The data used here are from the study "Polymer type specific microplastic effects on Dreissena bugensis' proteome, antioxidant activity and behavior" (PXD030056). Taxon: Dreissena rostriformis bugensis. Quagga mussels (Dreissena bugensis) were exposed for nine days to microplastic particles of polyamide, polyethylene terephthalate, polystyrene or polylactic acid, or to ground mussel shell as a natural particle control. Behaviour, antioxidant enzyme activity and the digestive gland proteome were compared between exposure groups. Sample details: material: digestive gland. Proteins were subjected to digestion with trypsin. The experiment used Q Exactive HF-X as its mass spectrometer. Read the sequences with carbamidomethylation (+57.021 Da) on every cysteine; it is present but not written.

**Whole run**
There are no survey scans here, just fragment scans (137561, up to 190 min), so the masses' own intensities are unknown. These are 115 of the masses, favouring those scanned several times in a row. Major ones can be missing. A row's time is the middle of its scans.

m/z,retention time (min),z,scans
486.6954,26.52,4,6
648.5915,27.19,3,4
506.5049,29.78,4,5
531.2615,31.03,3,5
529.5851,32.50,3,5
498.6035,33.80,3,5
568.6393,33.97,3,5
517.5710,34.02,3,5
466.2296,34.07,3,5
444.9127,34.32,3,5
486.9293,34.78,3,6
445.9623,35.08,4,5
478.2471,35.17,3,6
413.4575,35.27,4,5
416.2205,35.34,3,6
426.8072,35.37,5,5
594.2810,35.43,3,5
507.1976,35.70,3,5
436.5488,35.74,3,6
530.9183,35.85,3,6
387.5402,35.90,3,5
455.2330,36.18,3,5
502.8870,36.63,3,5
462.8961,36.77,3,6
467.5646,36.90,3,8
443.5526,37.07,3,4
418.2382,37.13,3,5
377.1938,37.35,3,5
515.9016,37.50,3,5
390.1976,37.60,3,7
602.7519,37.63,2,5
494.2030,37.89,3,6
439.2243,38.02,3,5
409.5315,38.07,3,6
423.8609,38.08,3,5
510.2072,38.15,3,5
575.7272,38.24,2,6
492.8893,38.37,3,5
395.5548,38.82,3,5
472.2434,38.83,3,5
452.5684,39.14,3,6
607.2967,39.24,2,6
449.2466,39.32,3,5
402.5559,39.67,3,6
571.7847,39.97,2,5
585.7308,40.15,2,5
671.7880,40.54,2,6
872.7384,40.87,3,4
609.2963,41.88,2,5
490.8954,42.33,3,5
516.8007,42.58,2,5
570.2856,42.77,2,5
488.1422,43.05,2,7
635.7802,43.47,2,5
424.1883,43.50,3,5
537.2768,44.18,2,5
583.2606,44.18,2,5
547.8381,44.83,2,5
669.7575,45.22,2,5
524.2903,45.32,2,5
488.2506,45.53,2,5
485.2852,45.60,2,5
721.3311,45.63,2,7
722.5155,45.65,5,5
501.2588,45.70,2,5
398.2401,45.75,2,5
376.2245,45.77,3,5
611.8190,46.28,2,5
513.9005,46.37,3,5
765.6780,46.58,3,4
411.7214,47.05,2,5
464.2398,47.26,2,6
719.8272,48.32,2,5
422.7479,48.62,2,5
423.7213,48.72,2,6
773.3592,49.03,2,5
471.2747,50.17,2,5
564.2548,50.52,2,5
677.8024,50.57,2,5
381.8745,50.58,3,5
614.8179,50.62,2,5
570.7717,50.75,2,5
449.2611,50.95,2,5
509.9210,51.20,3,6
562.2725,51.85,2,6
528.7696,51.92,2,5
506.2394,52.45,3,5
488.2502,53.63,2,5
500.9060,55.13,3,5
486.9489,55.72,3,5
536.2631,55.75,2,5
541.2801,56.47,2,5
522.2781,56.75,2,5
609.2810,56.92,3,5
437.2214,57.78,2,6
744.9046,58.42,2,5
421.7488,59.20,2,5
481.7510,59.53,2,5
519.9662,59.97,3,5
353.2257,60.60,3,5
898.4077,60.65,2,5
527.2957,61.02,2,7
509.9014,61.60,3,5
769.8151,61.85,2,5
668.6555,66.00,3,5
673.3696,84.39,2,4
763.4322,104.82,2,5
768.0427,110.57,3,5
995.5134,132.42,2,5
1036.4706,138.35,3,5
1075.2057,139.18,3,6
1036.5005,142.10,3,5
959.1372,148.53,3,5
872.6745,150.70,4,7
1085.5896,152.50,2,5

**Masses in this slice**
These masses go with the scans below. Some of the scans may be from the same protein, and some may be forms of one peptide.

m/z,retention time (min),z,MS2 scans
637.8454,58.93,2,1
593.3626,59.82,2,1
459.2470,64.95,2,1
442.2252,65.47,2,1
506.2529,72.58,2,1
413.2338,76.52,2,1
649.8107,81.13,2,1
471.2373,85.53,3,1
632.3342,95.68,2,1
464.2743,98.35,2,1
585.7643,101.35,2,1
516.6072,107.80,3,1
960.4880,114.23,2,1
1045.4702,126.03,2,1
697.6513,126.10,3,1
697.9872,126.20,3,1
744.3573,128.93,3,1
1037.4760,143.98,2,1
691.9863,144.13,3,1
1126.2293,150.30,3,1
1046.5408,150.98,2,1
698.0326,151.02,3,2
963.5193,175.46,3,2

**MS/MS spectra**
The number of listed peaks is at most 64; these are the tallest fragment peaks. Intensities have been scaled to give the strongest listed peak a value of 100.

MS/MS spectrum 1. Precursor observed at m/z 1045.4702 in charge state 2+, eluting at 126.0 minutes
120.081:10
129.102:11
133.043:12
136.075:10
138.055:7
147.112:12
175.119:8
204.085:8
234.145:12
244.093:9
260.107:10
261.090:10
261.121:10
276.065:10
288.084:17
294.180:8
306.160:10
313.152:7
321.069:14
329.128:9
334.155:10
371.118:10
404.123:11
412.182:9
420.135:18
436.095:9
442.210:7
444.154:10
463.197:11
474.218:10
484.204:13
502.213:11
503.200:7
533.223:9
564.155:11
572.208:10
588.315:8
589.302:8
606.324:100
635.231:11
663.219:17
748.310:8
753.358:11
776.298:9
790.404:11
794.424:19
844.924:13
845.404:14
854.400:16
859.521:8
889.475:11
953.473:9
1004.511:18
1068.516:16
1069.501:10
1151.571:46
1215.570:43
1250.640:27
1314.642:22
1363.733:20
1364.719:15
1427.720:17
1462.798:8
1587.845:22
Peptide candidates:
- GADCCVLVFDVTM(+15.99)PNTFK: 99%
Identified fragments: y5 at 606.324; y10-CH4SO at 1151.571; y10 at 1215.570; y11-CH4SO at 1250.640; y11 at 1314.642; int(CCV) at 420.135; y12 at 1427.720; b6 at 663.219; y7 at 854.400; y1 at 147.112; C(cam) immonium at 133.043; y1-H2O at 129.102; y6 at 753.358; y7-CH4SO at 790.404; b5 at 564.155; y8-CH4SO at 889.475; b4 at 404.123; F immonium at 120.081; int(CCVL) at 533.223; b7 at 776.298; b3 at 244.093; y8 at 953.473; int(DCC) at 436.095; a7 at 748.310; y5-H2O at 588.315; y5-NH3 at 589.302; y2 at 294.180; y13-CH4SO at 1462.798; int(PNT) at 313.152

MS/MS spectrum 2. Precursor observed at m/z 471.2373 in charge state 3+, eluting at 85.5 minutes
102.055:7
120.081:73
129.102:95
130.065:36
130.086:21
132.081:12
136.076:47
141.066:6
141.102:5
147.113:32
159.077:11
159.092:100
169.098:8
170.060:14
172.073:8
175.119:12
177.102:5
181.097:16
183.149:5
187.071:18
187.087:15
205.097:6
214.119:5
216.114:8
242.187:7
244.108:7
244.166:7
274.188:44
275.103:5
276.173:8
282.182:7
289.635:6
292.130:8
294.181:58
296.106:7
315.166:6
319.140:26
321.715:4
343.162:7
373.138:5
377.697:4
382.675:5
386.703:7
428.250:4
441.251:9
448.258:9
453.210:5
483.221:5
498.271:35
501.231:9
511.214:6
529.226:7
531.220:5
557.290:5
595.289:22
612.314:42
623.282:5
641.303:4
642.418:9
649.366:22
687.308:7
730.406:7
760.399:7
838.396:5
Peptide candidates:
- IKGEEGWNGFFK: 99%
Identified fragments: W immonium at 159.092; y1-H2O at 129.102; F immonium at 120.081; y2 at 294.181; y5 at 612.314; y4 at 498.271; y1 at 147.113; int(NGF) at 319.140; y5-NH3 at 595.289; y1-NH3 at 130.086; int(GE) at 187.071; int(GE-CO) at 159.077; y3 at 441.251; int(NG) at 172.073; y2-H2O at 276.173; int(GW-CO) at 216.114; int(GW) at 244.108; E immonium at 102.055; b3-NH3 at 282.182; b2 at 242.187; int(GF) at 205.097; int(KGE) at 315.166; b3-H2O^2 at 141.102; int(GEEG) at 373.138; int(GF-CO) at 177.102; b5 at 557.290; y7-NH3 at 838.396; b4 at 428.250; y11-NH3^2 at 641.303

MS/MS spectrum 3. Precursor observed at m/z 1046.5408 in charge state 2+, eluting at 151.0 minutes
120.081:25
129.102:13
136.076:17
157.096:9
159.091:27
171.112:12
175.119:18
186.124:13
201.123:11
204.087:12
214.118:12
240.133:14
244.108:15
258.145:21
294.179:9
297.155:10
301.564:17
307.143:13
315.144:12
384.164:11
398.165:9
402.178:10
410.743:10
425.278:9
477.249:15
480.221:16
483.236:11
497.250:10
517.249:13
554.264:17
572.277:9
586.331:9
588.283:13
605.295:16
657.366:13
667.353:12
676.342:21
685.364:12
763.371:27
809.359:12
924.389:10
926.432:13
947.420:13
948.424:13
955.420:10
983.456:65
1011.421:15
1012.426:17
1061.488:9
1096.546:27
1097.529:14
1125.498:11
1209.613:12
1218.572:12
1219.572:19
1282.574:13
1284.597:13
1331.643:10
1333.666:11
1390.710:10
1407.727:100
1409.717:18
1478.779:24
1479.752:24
Peptide candidates:
- GLSLGWAPTLIGYSAQGLCK: 90%
Identified fragments: y13 at 1407.727; y9 at 983.456; W immonium at 159.091; y10 at 1096.546; y7 at 763.371; y14 at 1478.779; b3 at 258.145; y6 at 676.342; Y immonium at 136.076; int(GW) at 244.108; y4 at 477.249; b3-H2O at 240.133; y1-H2O at 129.102; y8 at 926.432; y2 at 307.143; a7 at 657.366; y5-NH3 at 588.283; b2 at 171.112; int(GWA) at 315.144; b7 at 685.364; b7-H2O at 667.353; y11 at 1209.613; int(LS) at 201.123; y13-NH3 at 1390.710; int(PTLI) at 425.278

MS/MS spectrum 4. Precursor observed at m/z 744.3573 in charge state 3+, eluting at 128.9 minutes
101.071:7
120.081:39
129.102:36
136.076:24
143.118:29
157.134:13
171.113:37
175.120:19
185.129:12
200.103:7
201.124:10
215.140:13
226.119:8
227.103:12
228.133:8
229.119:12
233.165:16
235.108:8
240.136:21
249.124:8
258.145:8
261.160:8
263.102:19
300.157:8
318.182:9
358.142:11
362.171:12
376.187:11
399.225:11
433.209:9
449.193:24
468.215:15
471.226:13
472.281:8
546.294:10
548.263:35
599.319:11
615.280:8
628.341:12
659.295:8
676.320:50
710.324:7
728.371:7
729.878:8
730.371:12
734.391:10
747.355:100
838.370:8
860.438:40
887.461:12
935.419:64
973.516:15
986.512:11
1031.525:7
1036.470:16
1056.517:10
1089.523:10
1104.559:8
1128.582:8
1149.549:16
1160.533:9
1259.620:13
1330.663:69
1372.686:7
Peptide candidates: not identified

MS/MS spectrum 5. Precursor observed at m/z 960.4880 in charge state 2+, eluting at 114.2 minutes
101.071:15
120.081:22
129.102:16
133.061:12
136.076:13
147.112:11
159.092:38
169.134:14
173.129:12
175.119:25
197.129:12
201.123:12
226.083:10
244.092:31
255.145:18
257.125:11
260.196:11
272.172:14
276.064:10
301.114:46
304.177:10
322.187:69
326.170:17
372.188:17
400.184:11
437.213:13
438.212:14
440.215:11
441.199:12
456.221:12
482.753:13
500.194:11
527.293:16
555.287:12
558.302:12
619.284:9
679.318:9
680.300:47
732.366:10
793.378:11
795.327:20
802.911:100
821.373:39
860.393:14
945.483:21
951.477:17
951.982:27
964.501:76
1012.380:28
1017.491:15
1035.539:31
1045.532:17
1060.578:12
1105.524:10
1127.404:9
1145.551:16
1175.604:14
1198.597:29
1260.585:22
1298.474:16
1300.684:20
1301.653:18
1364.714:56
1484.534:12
Peptide candidates:
- SLDSWRDEFLIQASPR: 90%
Identified fragments: y13^2 at 802.911; W immonium at 159.092; p-NH3^2 at 951.982; y1 at 175.119; F immonium at 120.081; y2-NH3 at 255.145; p-H2O^2 at 951.477; Q immonium at 101.071; y2 at 272.172; b7 at 860.393; y10 at 1175.604; y9 at 1060.578; b2 at 201.123; y5 at 558.302; a2 at 173.129

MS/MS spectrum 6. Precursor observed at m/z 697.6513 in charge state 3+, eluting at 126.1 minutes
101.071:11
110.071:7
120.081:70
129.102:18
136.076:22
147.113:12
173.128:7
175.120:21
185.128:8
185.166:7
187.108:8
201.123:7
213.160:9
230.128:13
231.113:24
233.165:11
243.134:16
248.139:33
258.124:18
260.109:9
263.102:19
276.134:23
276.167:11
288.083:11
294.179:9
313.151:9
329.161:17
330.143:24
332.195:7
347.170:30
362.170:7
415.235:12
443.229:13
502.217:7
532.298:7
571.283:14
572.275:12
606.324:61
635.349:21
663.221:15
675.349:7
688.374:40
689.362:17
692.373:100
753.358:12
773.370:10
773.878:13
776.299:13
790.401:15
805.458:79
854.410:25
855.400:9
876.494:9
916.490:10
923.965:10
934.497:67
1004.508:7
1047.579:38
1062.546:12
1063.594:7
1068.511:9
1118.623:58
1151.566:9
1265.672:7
Peptide candidates:
- GADCCVLVFDVTM(+15.99)PNTFK picked at isotope +1: 90%
Identified fragments: F immonium at 120.081; y5 at 606.324; y7 at 854.410; y1-H2O at 129.102; y6-CH4SO at 689.362; b6 at 663.221; b7 at 776.299; y6 at 753.358; y1 at 147.113; a2 at 101.071; y10-CH4SO at 1151.566; y9 at 1068.511; y2 at 294.179; y9-CH4SO at 1004.508

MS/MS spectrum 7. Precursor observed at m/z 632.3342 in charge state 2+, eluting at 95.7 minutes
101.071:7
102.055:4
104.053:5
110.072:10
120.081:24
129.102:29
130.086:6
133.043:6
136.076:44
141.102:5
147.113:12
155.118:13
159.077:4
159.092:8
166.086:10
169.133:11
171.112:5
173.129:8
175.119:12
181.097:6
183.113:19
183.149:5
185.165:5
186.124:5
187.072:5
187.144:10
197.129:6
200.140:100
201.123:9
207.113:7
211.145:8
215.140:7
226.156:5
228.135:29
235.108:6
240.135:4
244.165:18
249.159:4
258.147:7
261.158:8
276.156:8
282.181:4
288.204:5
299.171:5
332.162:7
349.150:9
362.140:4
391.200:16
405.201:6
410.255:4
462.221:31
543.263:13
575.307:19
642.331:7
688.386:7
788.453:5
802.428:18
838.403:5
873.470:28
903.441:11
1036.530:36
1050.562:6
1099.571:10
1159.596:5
Peptide candidates:
- NLYANLLGEEK: 99%
Identified fragments: a2 at 200.140; Y immonium at 136.076; y9 at 1036.530; y4 at 462.221; b2 at 228.135; y1-H2O at 129.102; y8 at 873.470; y5 at 575.307; y7 at 802.428; b3 at 391.200; y1 at 147.113; int(YAN) at 349.150; y2 at 276.156; y2-H2O at 258.147; y6 at 688.386; int(YA-CO) at 207.113; int(YA) at 235.108; y3 at 405.201; y1-NH3 at 130.086; int(GE) at 187.072; int(ANL) at 299.171; int(LG) at 171.112; int(GE-CO) at 159.077; E immonium at 102.055

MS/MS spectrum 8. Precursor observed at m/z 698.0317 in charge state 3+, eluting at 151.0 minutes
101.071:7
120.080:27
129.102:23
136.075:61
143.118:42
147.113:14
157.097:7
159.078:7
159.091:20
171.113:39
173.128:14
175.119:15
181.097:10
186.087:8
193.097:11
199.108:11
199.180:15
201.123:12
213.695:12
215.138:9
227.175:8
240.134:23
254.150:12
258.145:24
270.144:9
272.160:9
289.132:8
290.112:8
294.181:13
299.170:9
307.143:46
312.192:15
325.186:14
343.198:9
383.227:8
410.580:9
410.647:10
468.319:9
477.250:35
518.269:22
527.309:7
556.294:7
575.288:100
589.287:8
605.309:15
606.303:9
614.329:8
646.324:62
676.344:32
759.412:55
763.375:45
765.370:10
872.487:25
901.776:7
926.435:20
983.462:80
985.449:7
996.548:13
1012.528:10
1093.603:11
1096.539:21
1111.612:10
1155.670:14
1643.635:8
Same neutral mass as scan 3, at another charge and at about the same time. Recurring here: scan 3's b3, y2, y4, y6, y7, y8, y9 and y10.
Peptide candidates:
- GLSLGWAPTLIGYSAQGLCK: 99%
Identified fragments: y9 at 983.462; Y immonium at 136.075; y2 at 307.143; y7 at 763.375; a2 at 143.118; b2 at 171.113; y4 at 477.250; y6 at 676.344; b3 at 258.145; y1-H2O at 129.102; b3-H2O at 240.134; y10 at 1096.539; y8 at 926.435; W immonium at 159.091; int(LI-CO) at 199.180; int(PTL) at 312.192; y5 at 605.309; int(LS-CO) at 173.128; y1 at 147.113; b10 at 996.548; int(PTL-H2O) at 294.181; int(LS) at 201.123; int(PT) at 199.108; int(PT-H2O) at 181.097; int(QGL) at 299.170; int(TL) at 215.138; int(APT) at 270.144; int(APTL) at 383.227; int(LI) at 227.175; b6 at 614.329; y2-H2O at 289.132; int(QG) at 186.087; y2-NH3 at 290.112; int(SA) at 159.078; Q immonium at 101.071

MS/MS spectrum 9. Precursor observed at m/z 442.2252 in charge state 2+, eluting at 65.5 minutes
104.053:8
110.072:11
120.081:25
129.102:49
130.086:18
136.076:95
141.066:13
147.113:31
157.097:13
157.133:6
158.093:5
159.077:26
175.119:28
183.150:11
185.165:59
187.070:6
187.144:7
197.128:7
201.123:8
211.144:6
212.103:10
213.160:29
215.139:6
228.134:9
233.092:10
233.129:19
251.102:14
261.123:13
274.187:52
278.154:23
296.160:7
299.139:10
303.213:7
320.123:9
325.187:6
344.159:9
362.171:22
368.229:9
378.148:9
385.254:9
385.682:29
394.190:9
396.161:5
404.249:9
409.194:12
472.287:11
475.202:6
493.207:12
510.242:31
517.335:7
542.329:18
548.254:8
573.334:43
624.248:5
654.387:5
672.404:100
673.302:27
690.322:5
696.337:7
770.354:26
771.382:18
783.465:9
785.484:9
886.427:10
Peptide candidates:
- IPYTMMK: 99%
Identified fragments: Y immonium at 136.076; y1-H2O at 129.102; y4 at 510.242; y1 at 147.113; y6^2 at 385.682; y5 at 673.302; y6 at 770.354; y2 at 278.154; int(PYT) at 362.171; y1-NH3 at 130.086; y2-NH3 at 261.123; y3 at 409.194; a2 at 183.150; int(PYT-H2O) at 344.159; int(YTM-H2O) at 378.148; M immonium at 104.053; b2 at 211.144; int(PYTMM) at 624.248; int(YTM) at 396.161

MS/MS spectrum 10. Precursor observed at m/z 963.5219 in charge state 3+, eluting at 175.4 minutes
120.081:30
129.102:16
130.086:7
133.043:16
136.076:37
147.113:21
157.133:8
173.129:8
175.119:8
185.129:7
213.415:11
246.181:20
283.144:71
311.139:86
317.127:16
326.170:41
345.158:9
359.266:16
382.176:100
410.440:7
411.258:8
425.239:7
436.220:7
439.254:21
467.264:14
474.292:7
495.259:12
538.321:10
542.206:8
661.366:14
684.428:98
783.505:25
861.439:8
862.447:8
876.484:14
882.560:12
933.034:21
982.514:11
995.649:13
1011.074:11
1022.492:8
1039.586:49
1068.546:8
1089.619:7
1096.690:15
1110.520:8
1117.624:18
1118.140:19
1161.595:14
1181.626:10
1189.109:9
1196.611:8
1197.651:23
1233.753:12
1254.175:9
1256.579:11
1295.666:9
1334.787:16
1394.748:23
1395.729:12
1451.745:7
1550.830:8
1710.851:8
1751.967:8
Peptide candidates:
- YFALCGVGGVLSCGLTHTLVVPLDLVK: 99%
Identified fragments: b3 at 382.176; y6 at 684.428; b2 at 311.139; a2 at 283.144; y20^2 at 1039.586; int(PLD) at 326.170; Y immonium at 136.076; F immonium at 120.081; y7 at 783.505; y23^2 at 1197.651; y17^2 at 933.034; y1 at 147.113; int(PLDL) at 439.254; y2 at 246.181; y22^2 at 1117.624; y1-H2O at 129.102; int(CGV) at 317.127; y12 at 1334.787; y3 at 359.266; C(cam) immonium at 133.043; y10 at 1096.690; y16^2 at 876.484; a4 at 467.264; y9 at 995.649; y11 at 1233.753; b4 at 495.259; y8 at 882.560; y19^2 at 1011.074; int(PLDLV) at 538.321; int(ALC) at 345.158; y24^2 at 1254.175; y16 at 1751.967; int(AL-CO) at 157.133; int(VPLD) at 425.239; y4 at 474.292; y1-NH3 at 130.086; int(AL) at 185.129

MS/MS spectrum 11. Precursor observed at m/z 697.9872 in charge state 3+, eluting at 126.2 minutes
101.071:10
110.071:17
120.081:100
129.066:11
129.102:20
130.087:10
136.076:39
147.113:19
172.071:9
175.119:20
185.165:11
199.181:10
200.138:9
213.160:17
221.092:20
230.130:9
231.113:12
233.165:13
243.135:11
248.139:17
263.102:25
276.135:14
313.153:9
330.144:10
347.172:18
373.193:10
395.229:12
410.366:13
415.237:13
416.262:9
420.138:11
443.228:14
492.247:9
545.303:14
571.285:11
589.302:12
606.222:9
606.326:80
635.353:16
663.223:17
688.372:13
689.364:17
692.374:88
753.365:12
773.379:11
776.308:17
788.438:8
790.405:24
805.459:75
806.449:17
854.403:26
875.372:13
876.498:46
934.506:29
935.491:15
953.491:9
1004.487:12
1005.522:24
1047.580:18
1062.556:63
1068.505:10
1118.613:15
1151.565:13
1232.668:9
Peptide candidates:
- GADCCVLVFDVTM(+15.99)PNTFK picked at isotope +2: 99%
Identified fragments: F immonium at 120.081; y5 at 606.326; y7 at 854.403; y7-CH4SO at 790.405; y1-H2O at 129.102; y1 at 147.113; b7 at 776.308; b6 at 663.223; y6-CH4SO at 689.364; b8 at 875.372; y3 at 395.229; y5-NH3 at 589.302; y6 at 753.365; b2 at 129.066; int(CCV) at 420.138; a2 at 101.071; int(CVL) at 373.193; y1-NH3 at 130.087; y9 at 1068.505; int(PNT) at 313.153; y4-NH3 at 492.247

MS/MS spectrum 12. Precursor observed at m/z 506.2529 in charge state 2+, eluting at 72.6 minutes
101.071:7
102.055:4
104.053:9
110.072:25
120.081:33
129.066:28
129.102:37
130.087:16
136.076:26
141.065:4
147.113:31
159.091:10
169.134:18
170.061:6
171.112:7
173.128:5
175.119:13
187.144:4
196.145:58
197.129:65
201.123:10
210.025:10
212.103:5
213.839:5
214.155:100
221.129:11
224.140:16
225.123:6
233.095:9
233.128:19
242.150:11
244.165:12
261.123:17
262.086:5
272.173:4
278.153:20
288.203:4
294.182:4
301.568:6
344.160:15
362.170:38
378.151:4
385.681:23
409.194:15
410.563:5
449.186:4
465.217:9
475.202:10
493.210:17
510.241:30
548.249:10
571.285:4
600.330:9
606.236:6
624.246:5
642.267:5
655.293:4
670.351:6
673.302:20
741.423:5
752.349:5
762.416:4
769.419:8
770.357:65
Against scan 9, the neutral mass is about 128.06 Da heavier. Shared peaks include that scan's y1, y2, y3, y4, y5, y6 and y6^2.
Peptide candidates:
- QIPYTMMK: 99%
Identified fragments: a2 at 214.155; y6 at 770.357; int(PYT) at 362.170; y1-H2O at 129.102; y1 at 147.113; y4 at 510.241; Y immonium at 136.076; y6^2 at 385.681; y5 at 673.302; y2 at 278.153; int(PY-CO) at 233.128; int(PY) at 261.123; y4-NH3 at 493.210; y1-NH3 at 130.087; b2-H2O at 224.140; int(PYT-H2O) at 344.160; y3 at 409.194; b2 at 242.150; int(TM) at 233.095; M immonium at 104.053; a1 at 101.071; b2-NH3 at 225.123; y6-H2O at 752.349; y5-H2O at 655.293

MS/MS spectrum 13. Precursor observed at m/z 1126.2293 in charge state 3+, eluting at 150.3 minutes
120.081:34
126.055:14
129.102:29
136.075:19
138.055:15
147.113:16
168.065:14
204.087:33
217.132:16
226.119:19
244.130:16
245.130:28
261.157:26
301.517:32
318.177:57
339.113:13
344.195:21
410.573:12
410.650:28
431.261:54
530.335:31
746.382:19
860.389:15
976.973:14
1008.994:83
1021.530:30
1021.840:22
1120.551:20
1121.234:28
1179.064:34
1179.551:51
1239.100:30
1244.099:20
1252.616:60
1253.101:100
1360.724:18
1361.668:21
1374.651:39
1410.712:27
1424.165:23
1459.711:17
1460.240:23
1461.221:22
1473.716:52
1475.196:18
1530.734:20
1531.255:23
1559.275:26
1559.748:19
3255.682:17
Peptide candidates:
- SLDSWRDEFLIQASPRDPENFPFVVIGNK: 90%
Identified fragments: b17^2 at 1008.994; b21^2 at 1252.616; y3 at 318.177; y4 at 431.261; b25^2 at 1473.716; b23^2 at 1374.651; F immonium at 120.081; b20^2 at 1179.064; y5 at 530.335; y1-H2O at 129.102; int(FP) at 245.130; y2 at 261.157; b24^2 at 1424.165; y26^2 at 1531.255; int(PFV) at 344.195; b21-NH3^2 at 1244.099; p-NH3^3 at 1120.551; y12 at 1360.724; y2-NH3 at 244.130; y1 at 147.113; int(FP-CO) at 217.132; b7 at 860.389

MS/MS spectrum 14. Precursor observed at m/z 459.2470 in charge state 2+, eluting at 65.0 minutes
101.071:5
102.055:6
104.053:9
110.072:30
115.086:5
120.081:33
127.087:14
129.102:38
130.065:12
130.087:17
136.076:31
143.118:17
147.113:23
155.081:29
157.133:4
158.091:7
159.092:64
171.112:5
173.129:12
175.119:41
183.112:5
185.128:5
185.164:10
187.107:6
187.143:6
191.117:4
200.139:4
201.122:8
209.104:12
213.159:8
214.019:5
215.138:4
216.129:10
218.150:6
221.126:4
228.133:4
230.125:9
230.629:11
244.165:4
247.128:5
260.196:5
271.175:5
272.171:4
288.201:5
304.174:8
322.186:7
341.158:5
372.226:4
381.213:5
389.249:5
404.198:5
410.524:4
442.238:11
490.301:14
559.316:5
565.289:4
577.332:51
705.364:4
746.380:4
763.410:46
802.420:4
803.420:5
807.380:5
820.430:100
Peptide candidates:
- PGWSTTLR: 99%
Identified fragments: y7 at 820.430; W immonium at 159.092; y5 at 577.332; y6 at 763.410; y1 at 175.119; b2 at 155.081; a2 at 127.087; y4 at 490.301; y1-NH3 at 158.091; int(TL-CO) at 187.143; b3 at 341.158; y2 at 288.201; y2-NH3 at 271.175; y5-H2O at 559.316; y3 at 389.249; int(TL) at 215.138; y7-H2O at 802.420; y3-NH3 at 372.226; y6-NH3 at 746.380

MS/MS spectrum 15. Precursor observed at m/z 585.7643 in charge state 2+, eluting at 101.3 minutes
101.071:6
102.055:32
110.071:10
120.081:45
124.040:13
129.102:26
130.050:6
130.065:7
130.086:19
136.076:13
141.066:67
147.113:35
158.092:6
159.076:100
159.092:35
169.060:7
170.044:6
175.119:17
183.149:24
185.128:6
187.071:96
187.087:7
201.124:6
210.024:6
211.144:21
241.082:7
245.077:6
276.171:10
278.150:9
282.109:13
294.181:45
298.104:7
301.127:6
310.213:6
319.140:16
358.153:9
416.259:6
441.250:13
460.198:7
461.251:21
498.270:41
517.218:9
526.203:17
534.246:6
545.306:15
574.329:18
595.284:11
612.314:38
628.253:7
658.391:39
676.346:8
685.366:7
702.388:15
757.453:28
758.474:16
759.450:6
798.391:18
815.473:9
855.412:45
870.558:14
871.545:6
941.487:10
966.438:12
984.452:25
Compared with scan 2, this peptide measures about 241.18 Da lighter. Shared peaks include scan 2's y1, y2, y3, y4 and y5. Shifted by that mass: that scan's b4 to 187.071 (b2 here).
Peptide candidates:
- GEEGWNGFFK: 99%
Identified fragments: a2 at 159.076; b2 at 187.071; F immonium at 120.081; y7 at 855.412; y2 at 294.181; y4 at 498.270; y5 at 612.314; W immonium at 159.092; y1 at 147.113; E immonium at 102.055; y1-H2O at 129.102; y8 at 984.452; y1-NH3 at 130.086; y6 at 798.391; int(NGF) at 319.140; y3 at 441.250; y8-H2O at 966.438; y5-NH3 at 595.284; y2-H2O at 276.171; int(GWN) at 358.153; b2-H2O at 169.060; b3-H2O at 298.104; int(WN) at 301.127
Likely also present: KIEAAEDIALQLAQSR [z=3] - y1 at 175.119; y5 at 574.329; y6 at 702.388; y7 at 815.473; b9 at 941.487

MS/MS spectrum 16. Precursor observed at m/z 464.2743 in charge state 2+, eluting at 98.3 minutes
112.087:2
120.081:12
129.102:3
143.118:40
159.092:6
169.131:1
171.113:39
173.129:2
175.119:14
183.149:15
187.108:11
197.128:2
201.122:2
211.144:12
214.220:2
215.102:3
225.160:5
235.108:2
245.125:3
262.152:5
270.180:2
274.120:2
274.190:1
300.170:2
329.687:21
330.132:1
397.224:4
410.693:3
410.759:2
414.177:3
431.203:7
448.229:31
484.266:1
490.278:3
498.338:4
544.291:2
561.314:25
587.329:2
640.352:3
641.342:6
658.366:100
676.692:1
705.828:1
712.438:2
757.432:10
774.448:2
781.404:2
Peptide candidates:
- GIVPLWSR: 95%
Identified fragments: y5 at 658.366; a2 at 143.118; b2 at 171.113; y3 at 448.229; y4 at 561.314; y5^2 at 329.687; int(PL-CO) at 183.149; y1 at 175.119; int(PL) at 211.144; y6 at 757.432; y3-NH3 at 431.203; W immonium at 159.092; y5-NH3 at 641.342; y2 at 262.152; int(PLW) at 397.224; y5-H2O at 640.352; y2-NH3 at 245.125; R-NH3 immonium at 112.087; b3 at 270.180; int(WS) at 274.120; int(VP) at 197.128; int(LW) at 300.170; y4-NH3 at 544.291

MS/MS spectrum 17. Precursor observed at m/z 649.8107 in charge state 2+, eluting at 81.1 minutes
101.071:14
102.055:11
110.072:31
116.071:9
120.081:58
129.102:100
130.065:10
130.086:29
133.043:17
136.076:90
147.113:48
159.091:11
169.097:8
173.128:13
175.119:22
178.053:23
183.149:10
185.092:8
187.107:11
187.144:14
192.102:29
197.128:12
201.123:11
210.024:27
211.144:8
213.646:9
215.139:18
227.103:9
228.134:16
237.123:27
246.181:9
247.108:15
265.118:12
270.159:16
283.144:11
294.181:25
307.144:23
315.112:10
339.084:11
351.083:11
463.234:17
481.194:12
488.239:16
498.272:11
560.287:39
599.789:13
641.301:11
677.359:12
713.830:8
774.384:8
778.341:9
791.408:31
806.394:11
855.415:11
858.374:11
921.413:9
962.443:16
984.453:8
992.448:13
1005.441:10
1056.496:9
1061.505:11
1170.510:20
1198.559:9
Against scan 2, this peptide measures about 113.08 Da lighter. Shared peaks include that scan's y1, y2 and y4.
Peptide candidates:
- KGEEGWNGFFK: 99%
Identified fragments: y1-H2O at 129.102; F immonium at 120.081; y1 at 147.113; y1-NH3 at 130.086; y2 at 294.181; y10 at 1170.510; E immonium at 102.055; p-NH3^2 at 641.301; y4 at 498.272; W immonium at 159.091; y7 at 855.415; b8 at 858.374; b9 at 1005.441; y8 at 984.453; b2-NH3 at 169.097

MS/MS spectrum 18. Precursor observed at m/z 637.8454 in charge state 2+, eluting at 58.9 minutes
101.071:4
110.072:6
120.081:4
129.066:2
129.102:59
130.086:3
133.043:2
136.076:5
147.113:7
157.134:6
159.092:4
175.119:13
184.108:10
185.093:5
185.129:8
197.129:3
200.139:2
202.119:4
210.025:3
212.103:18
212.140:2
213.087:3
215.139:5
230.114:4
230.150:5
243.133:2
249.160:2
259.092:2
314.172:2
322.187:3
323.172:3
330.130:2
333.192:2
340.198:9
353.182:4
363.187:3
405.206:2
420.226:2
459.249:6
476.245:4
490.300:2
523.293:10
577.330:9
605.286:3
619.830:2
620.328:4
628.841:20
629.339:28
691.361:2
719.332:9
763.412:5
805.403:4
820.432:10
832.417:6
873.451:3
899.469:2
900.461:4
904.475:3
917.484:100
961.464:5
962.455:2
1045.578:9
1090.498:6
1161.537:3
Against scan 14, this peptide measures about 357.20 Da heavier. Shared peaks include scan 14's y1, y4, y5, y6 and y7.
Peptide candidates:
- QTKPGWSTTLR: 99%
Identified fragments: y8 at 917.484; p-NH3^2 at 629.339; p-H2O^2 at 628.841; b2-H2O at 212.103; y1 at 175.119; y9^2 at 523.293; y7 at 820.432; b3-H2O at 340.198; y5 at 577.330; y9 at 1045.578; y8^2 at 459.249; int(TL) at 215.139; y6 at 763.412; int(TK) at 230.150; a2 at 202.119; y8-NH3 at 900.461; a1 at 101.071; b2 at 230.114; W immonium at 159.092; int(TL-H2O) at 197.129; b2-NH3 at 213.087; y8-H2O at 899.469; int(TK-H2O) at 212.140; y4 at 490.300

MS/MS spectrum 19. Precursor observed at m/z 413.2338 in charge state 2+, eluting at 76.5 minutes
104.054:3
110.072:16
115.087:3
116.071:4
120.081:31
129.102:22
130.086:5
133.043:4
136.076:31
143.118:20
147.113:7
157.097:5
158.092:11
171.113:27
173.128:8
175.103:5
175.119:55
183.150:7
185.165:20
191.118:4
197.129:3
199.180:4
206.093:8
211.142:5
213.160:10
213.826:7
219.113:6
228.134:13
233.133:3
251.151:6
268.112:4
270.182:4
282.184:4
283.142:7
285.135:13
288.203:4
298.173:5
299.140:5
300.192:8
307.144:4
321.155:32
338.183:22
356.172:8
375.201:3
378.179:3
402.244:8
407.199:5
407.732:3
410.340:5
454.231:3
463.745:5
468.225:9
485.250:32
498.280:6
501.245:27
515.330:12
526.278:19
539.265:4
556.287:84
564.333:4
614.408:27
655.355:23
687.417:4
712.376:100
Peptide candidates:
- LGVAFYR: 99%
Identified fragments: y6 at 712.376; y4 at 556.287; y1 at 175.119; y3 at 485.250; y2-NH3 at 321.155; F immonium at 120.081; Y immonium at 136.076; b2 at 171.113; y5 at 655.355; int(GV-CO) at 129.102; y2 at 338.183; a2 at 143.118; int(GVA) at 228.134; y1-NH3 at 158.092; y3-NH3 at 468.225; int(AF) at 219.113; int(GV) at 157.097; b3 at 270.182; int(AF-CO) at 191.118; y4-NH3 at 539.265; int(GVAF) at 375.201

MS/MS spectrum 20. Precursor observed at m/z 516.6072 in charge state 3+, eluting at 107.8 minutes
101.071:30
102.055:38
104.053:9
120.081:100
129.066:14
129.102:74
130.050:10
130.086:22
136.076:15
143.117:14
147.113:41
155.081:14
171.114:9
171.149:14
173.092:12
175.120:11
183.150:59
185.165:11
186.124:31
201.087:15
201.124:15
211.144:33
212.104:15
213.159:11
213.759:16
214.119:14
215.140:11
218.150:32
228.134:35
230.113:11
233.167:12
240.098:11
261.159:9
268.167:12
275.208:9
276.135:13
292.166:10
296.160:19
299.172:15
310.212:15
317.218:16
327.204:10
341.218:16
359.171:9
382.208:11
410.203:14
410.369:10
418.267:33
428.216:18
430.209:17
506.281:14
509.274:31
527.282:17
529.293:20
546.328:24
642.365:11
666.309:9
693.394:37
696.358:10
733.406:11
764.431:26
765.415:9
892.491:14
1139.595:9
Peptide candidates:
- EAINVEQAFQTVAK: 99%
Identified fragments: F immonium at 120.081; y1-H2O at 129.102; y1 at 147.113; a1 at 102.055; y6 at 693.394; int(IN) at 228.134; y4 at 418.267; y2 at 218.150; int(NV-CO) at 186.124; b5-H2O at 509.274; Q immonium at 101.071; y7 at 764.431; y5 at 546.328; y1-NH3 at 130.086; b3-H2O at 296.160; b4 at 428.216; b5 at 527.282; y3 at 317.218; int(AIN) at 299.172; y2-NH3 at 201.124; b2 at 201.087; int(QT-H2O) at 212.104; y8 at 892.491; int(NV) at 214.119; b4-H2O at 410.203; int(VA-CO) at 143.117; int(FQ) at 276.135; a2 at 173.092; int(QT) at 230.113; int(INV) at 327.204; int(VA) at 171.114

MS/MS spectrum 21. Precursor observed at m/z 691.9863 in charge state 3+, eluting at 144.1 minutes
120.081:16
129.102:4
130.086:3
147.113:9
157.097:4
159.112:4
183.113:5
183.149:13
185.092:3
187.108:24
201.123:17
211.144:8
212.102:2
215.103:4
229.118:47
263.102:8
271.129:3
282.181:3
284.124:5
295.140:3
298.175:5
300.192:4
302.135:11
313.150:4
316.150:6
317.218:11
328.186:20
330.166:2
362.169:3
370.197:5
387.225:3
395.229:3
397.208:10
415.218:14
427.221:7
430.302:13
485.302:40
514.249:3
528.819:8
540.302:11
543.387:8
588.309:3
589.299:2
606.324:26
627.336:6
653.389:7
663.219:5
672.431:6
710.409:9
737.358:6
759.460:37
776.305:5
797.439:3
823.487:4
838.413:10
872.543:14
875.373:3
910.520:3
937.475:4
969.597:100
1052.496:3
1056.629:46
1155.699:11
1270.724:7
Against scan 1, this peptide measures about 15.99 Da lighter. Recurring here: that scan's b6, b7, y1 and y5. Shifted by that mass: scan 1's y6 to 737.358, y7 to 838.413, y8 to 937.475.
Peptide candidates:
- GADCCVLVFDVTMPNTFK: 90%
Identified fragments: y5 at 606.324; F immonium at 120.081; y7 at 838.413; y1 at 147.113; y6 at 737.358; b7 at 776.305; b6 at 663.219; y1-H2O at 129.102; y8 at 937.475; y3 at 395.229; y1-NH3 at 130.086; b8 at 875.373; y9 at 1052.496; y5-H2O at 588.309; y5-NH3 at 589.299
Likely also present: LDVSPISEIIGIK [z=2] - b2 at 229.118; y3 at 317.218; b3 at 328.186; b4 at 415.218; y4 at 430.302; y5 at 543.387; y6 at 672.431; y7 at 759.460; y8 at 872.543; y9 at 969.597; y10 at 1056.629; y11 at 1155.699; y12 at 1270.724

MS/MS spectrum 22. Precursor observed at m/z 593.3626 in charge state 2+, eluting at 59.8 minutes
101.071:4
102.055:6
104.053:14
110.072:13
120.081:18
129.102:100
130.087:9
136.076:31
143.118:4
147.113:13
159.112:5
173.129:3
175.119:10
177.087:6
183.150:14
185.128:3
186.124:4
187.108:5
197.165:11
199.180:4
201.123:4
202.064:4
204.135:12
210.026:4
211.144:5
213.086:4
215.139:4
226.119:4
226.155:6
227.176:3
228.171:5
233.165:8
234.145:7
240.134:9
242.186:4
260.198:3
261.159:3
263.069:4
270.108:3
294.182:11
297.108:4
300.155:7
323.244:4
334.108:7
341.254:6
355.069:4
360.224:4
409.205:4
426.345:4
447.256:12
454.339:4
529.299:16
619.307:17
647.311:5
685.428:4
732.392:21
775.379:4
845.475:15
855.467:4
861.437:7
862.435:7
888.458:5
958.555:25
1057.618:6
Peptide candidates:
- KVIILGDSGVGK: 99%
Identified fragments: y1-H2O at 129.102; y10 at 958.555; y8 at 732.392; y7 at 619.307; y9 at 845.475; y1 at 147.113; y5 at 447.256; y2 at 204.135; y1-NH3 at 130.087; y11 at 1057.618; b3 at 341.254; y2-NH3 at 187.108; b2-NH3 at 211.144; b2 at 228.171; y2-H2O at 186.124; b3-H2O at 323.244; a4 at 426.345; b4 at 454.339; y4 at 360.224

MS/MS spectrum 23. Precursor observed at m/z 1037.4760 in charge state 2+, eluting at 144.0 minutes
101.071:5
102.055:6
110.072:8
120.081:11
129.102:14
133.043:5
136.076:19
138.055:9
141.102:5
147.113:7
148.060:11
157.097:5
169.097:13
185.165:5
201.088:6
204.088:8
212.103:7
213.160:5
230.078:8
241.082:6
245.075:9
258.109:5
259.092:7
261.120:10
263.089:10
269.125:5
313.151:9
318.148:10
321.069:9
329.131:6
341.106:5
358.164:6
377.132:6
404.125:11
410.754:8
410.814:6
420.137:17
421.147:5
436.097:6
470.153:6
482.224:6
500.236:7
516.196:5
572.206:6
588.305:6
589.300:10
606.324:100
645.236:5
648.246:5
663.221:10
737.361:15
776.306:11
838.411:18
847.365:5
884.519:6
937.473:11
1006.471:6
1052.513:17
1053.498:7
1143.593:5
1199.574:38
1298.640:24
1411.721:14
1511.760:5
The same neutral mass as scan 21, in a different charge state and at about the same time. Recurring here: scan 21's b6, b7, y1, y5, y6, y7, y8 and y9.
Peptide candidates:
- GADCCVLVFDVTMPNTFK: 99%
Identified fragments: y5 at 606.324; y10 at 1199.574; y11 at 1298.640; y7 at 838.411; int(CCV) at 420.137; y9 at 1052.513; y6 at 737.361; y1-H2O at 129.102; y12 at 1411.721; y8 at 937.473; F immonium at 120.081; b4 at 404.125; b7 at 776.306; b6 at 663.221; y5-NH3 at 589.300; int(PNT) at 313.151; int(CC) at 321.069; y1 at 147.113; int(PN) at 212.103; y5-H2O at 588.305; int(DCC) at 436.097; C(cam) immonium at 133.043; int(VL) at 213.160; a2 at 101.071; int(VL-CO) at 185.165

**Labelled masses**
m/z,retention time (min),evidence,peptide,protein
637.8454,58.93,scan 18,QTKPGWSTTLR,"Phosphate carrier protein, mitochondrial (A0A9D4MIA6)"
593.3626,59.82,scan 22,KVIILGDSGVGK,Ras-related protein Rab-7a (A0A9D4GKL0)
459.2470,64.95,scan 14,PGWSTTLR,"Phosphate carrier protein, mitochondrial (A0A9D4MIA6)"
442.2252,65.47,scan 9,IPYTMMK,"Phosphate carrier protein, mitochondrial (A0A9D4MIA6)"
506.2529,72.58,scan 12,QIPYTMMK,"Phosphate carrier protein, mitochondrial (A0A9D4MIA6)"
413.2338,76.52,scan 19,LGVAFYR,Ras-related protein Rab-7a (A0A9D4GKL0)
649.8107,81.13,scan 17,KGEEGWNGFFK,"Phosphate carrier protein, mitochondrial (A0A9D4MIA6)"
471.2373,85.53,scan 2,IKGEEGWNGFFK,"Phosphate carrier protein, mitochondrial (A0A9D4MIA6)"
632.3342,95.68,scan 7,NLYANLLGEEK,"Phosphate carrier protein, mitochondrial (A0A9D4MIA6)"
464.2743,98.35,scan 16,GIVPLWSR,"Phosphate carrier protein, mitochondrial (A0A9D4MIA6)"
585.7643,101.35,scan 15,GEEGWNGFFK,"Phosphate carrier protein, mitochondrial (A0A9D4MIA6)"
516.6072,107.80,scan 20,EAINVEQAFQTVAK,Ras-related protein Rab-7a (A0A9D4GKL0)
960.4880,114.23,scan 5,SLDSWRDEFLIQASPR,Ras-related protein Rab-7a (A0A9D4GKL0)
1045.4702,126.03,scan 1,GADCCVLVFDVTM(+15.99)PNTFK,Ras-related protein Rab-7a (A0A9D4GKL0)
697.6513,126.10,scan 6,GADCCVLVFDVTM(+15.99)PNTFK picked at isotope +1,Ras-related protein Rab-7a (A0A9D4GKL0)
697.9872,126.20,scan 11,GADCCVLVFDVTM(+15.99)PNTFK picked at isotope +2,Ras-related protein Rab-7a (A0A9D4GKL0)
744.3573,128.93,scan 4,unlabelled,-
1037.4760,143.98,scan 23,GADCCVLVFDVTMPNTFK,Ras-related protein Rab-7a (A0A9D4GKL0)
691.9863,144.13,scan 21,GADCCVLVFDVTMPNTFK,Ras-related protein Rab-7a (A0A9D4GKL0)
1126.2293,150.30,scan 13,SLDSWRDEFLIQASPRDPENFPFVVIGNK,Ras-related protein Rab-7a (A0A9D4GKL0)
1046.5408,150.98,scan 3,GLSLGWAPTLIGYSAQGLCK,"Phosphate carrier protein, mitochondrial (A0A9D4MIA6)"
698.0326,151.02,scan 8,GLSLGWAPTLIGYSAQGLCK,"Phosphate carrier protein, mitochondrial (A0A9D4MIA6)"
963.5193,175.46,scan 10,YFALCGVGGVLSCGLTHTLVVPLDLVK,"Phosphate carrier protein, mitochondrial (A0A9D4MIA6)"

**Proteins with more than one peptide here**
- Scans 1, 5, 6, 11, 13, 19, 20, 21, 22 and 23: 6 peptides of Ras-related protein Rab-7a (DPMN_118695, A0A9D4GKL0, Dreissena polymorpha). These scans cover residues 10-21, 73-126 and 158-171 of its 205 residues.
- Scans 2, 3, 7, 8, 9, 10, 12, 14, 15, 16, 17 and 18: 11 peptides of Phosphate carrier protein, mitochondrial (DPMN_000466, A0A9D4MIA6, Dreissena polymorpha). These scans cover residues 40-66, 94-113, 122-132, 167-177 and 183-210 of its 337 residues.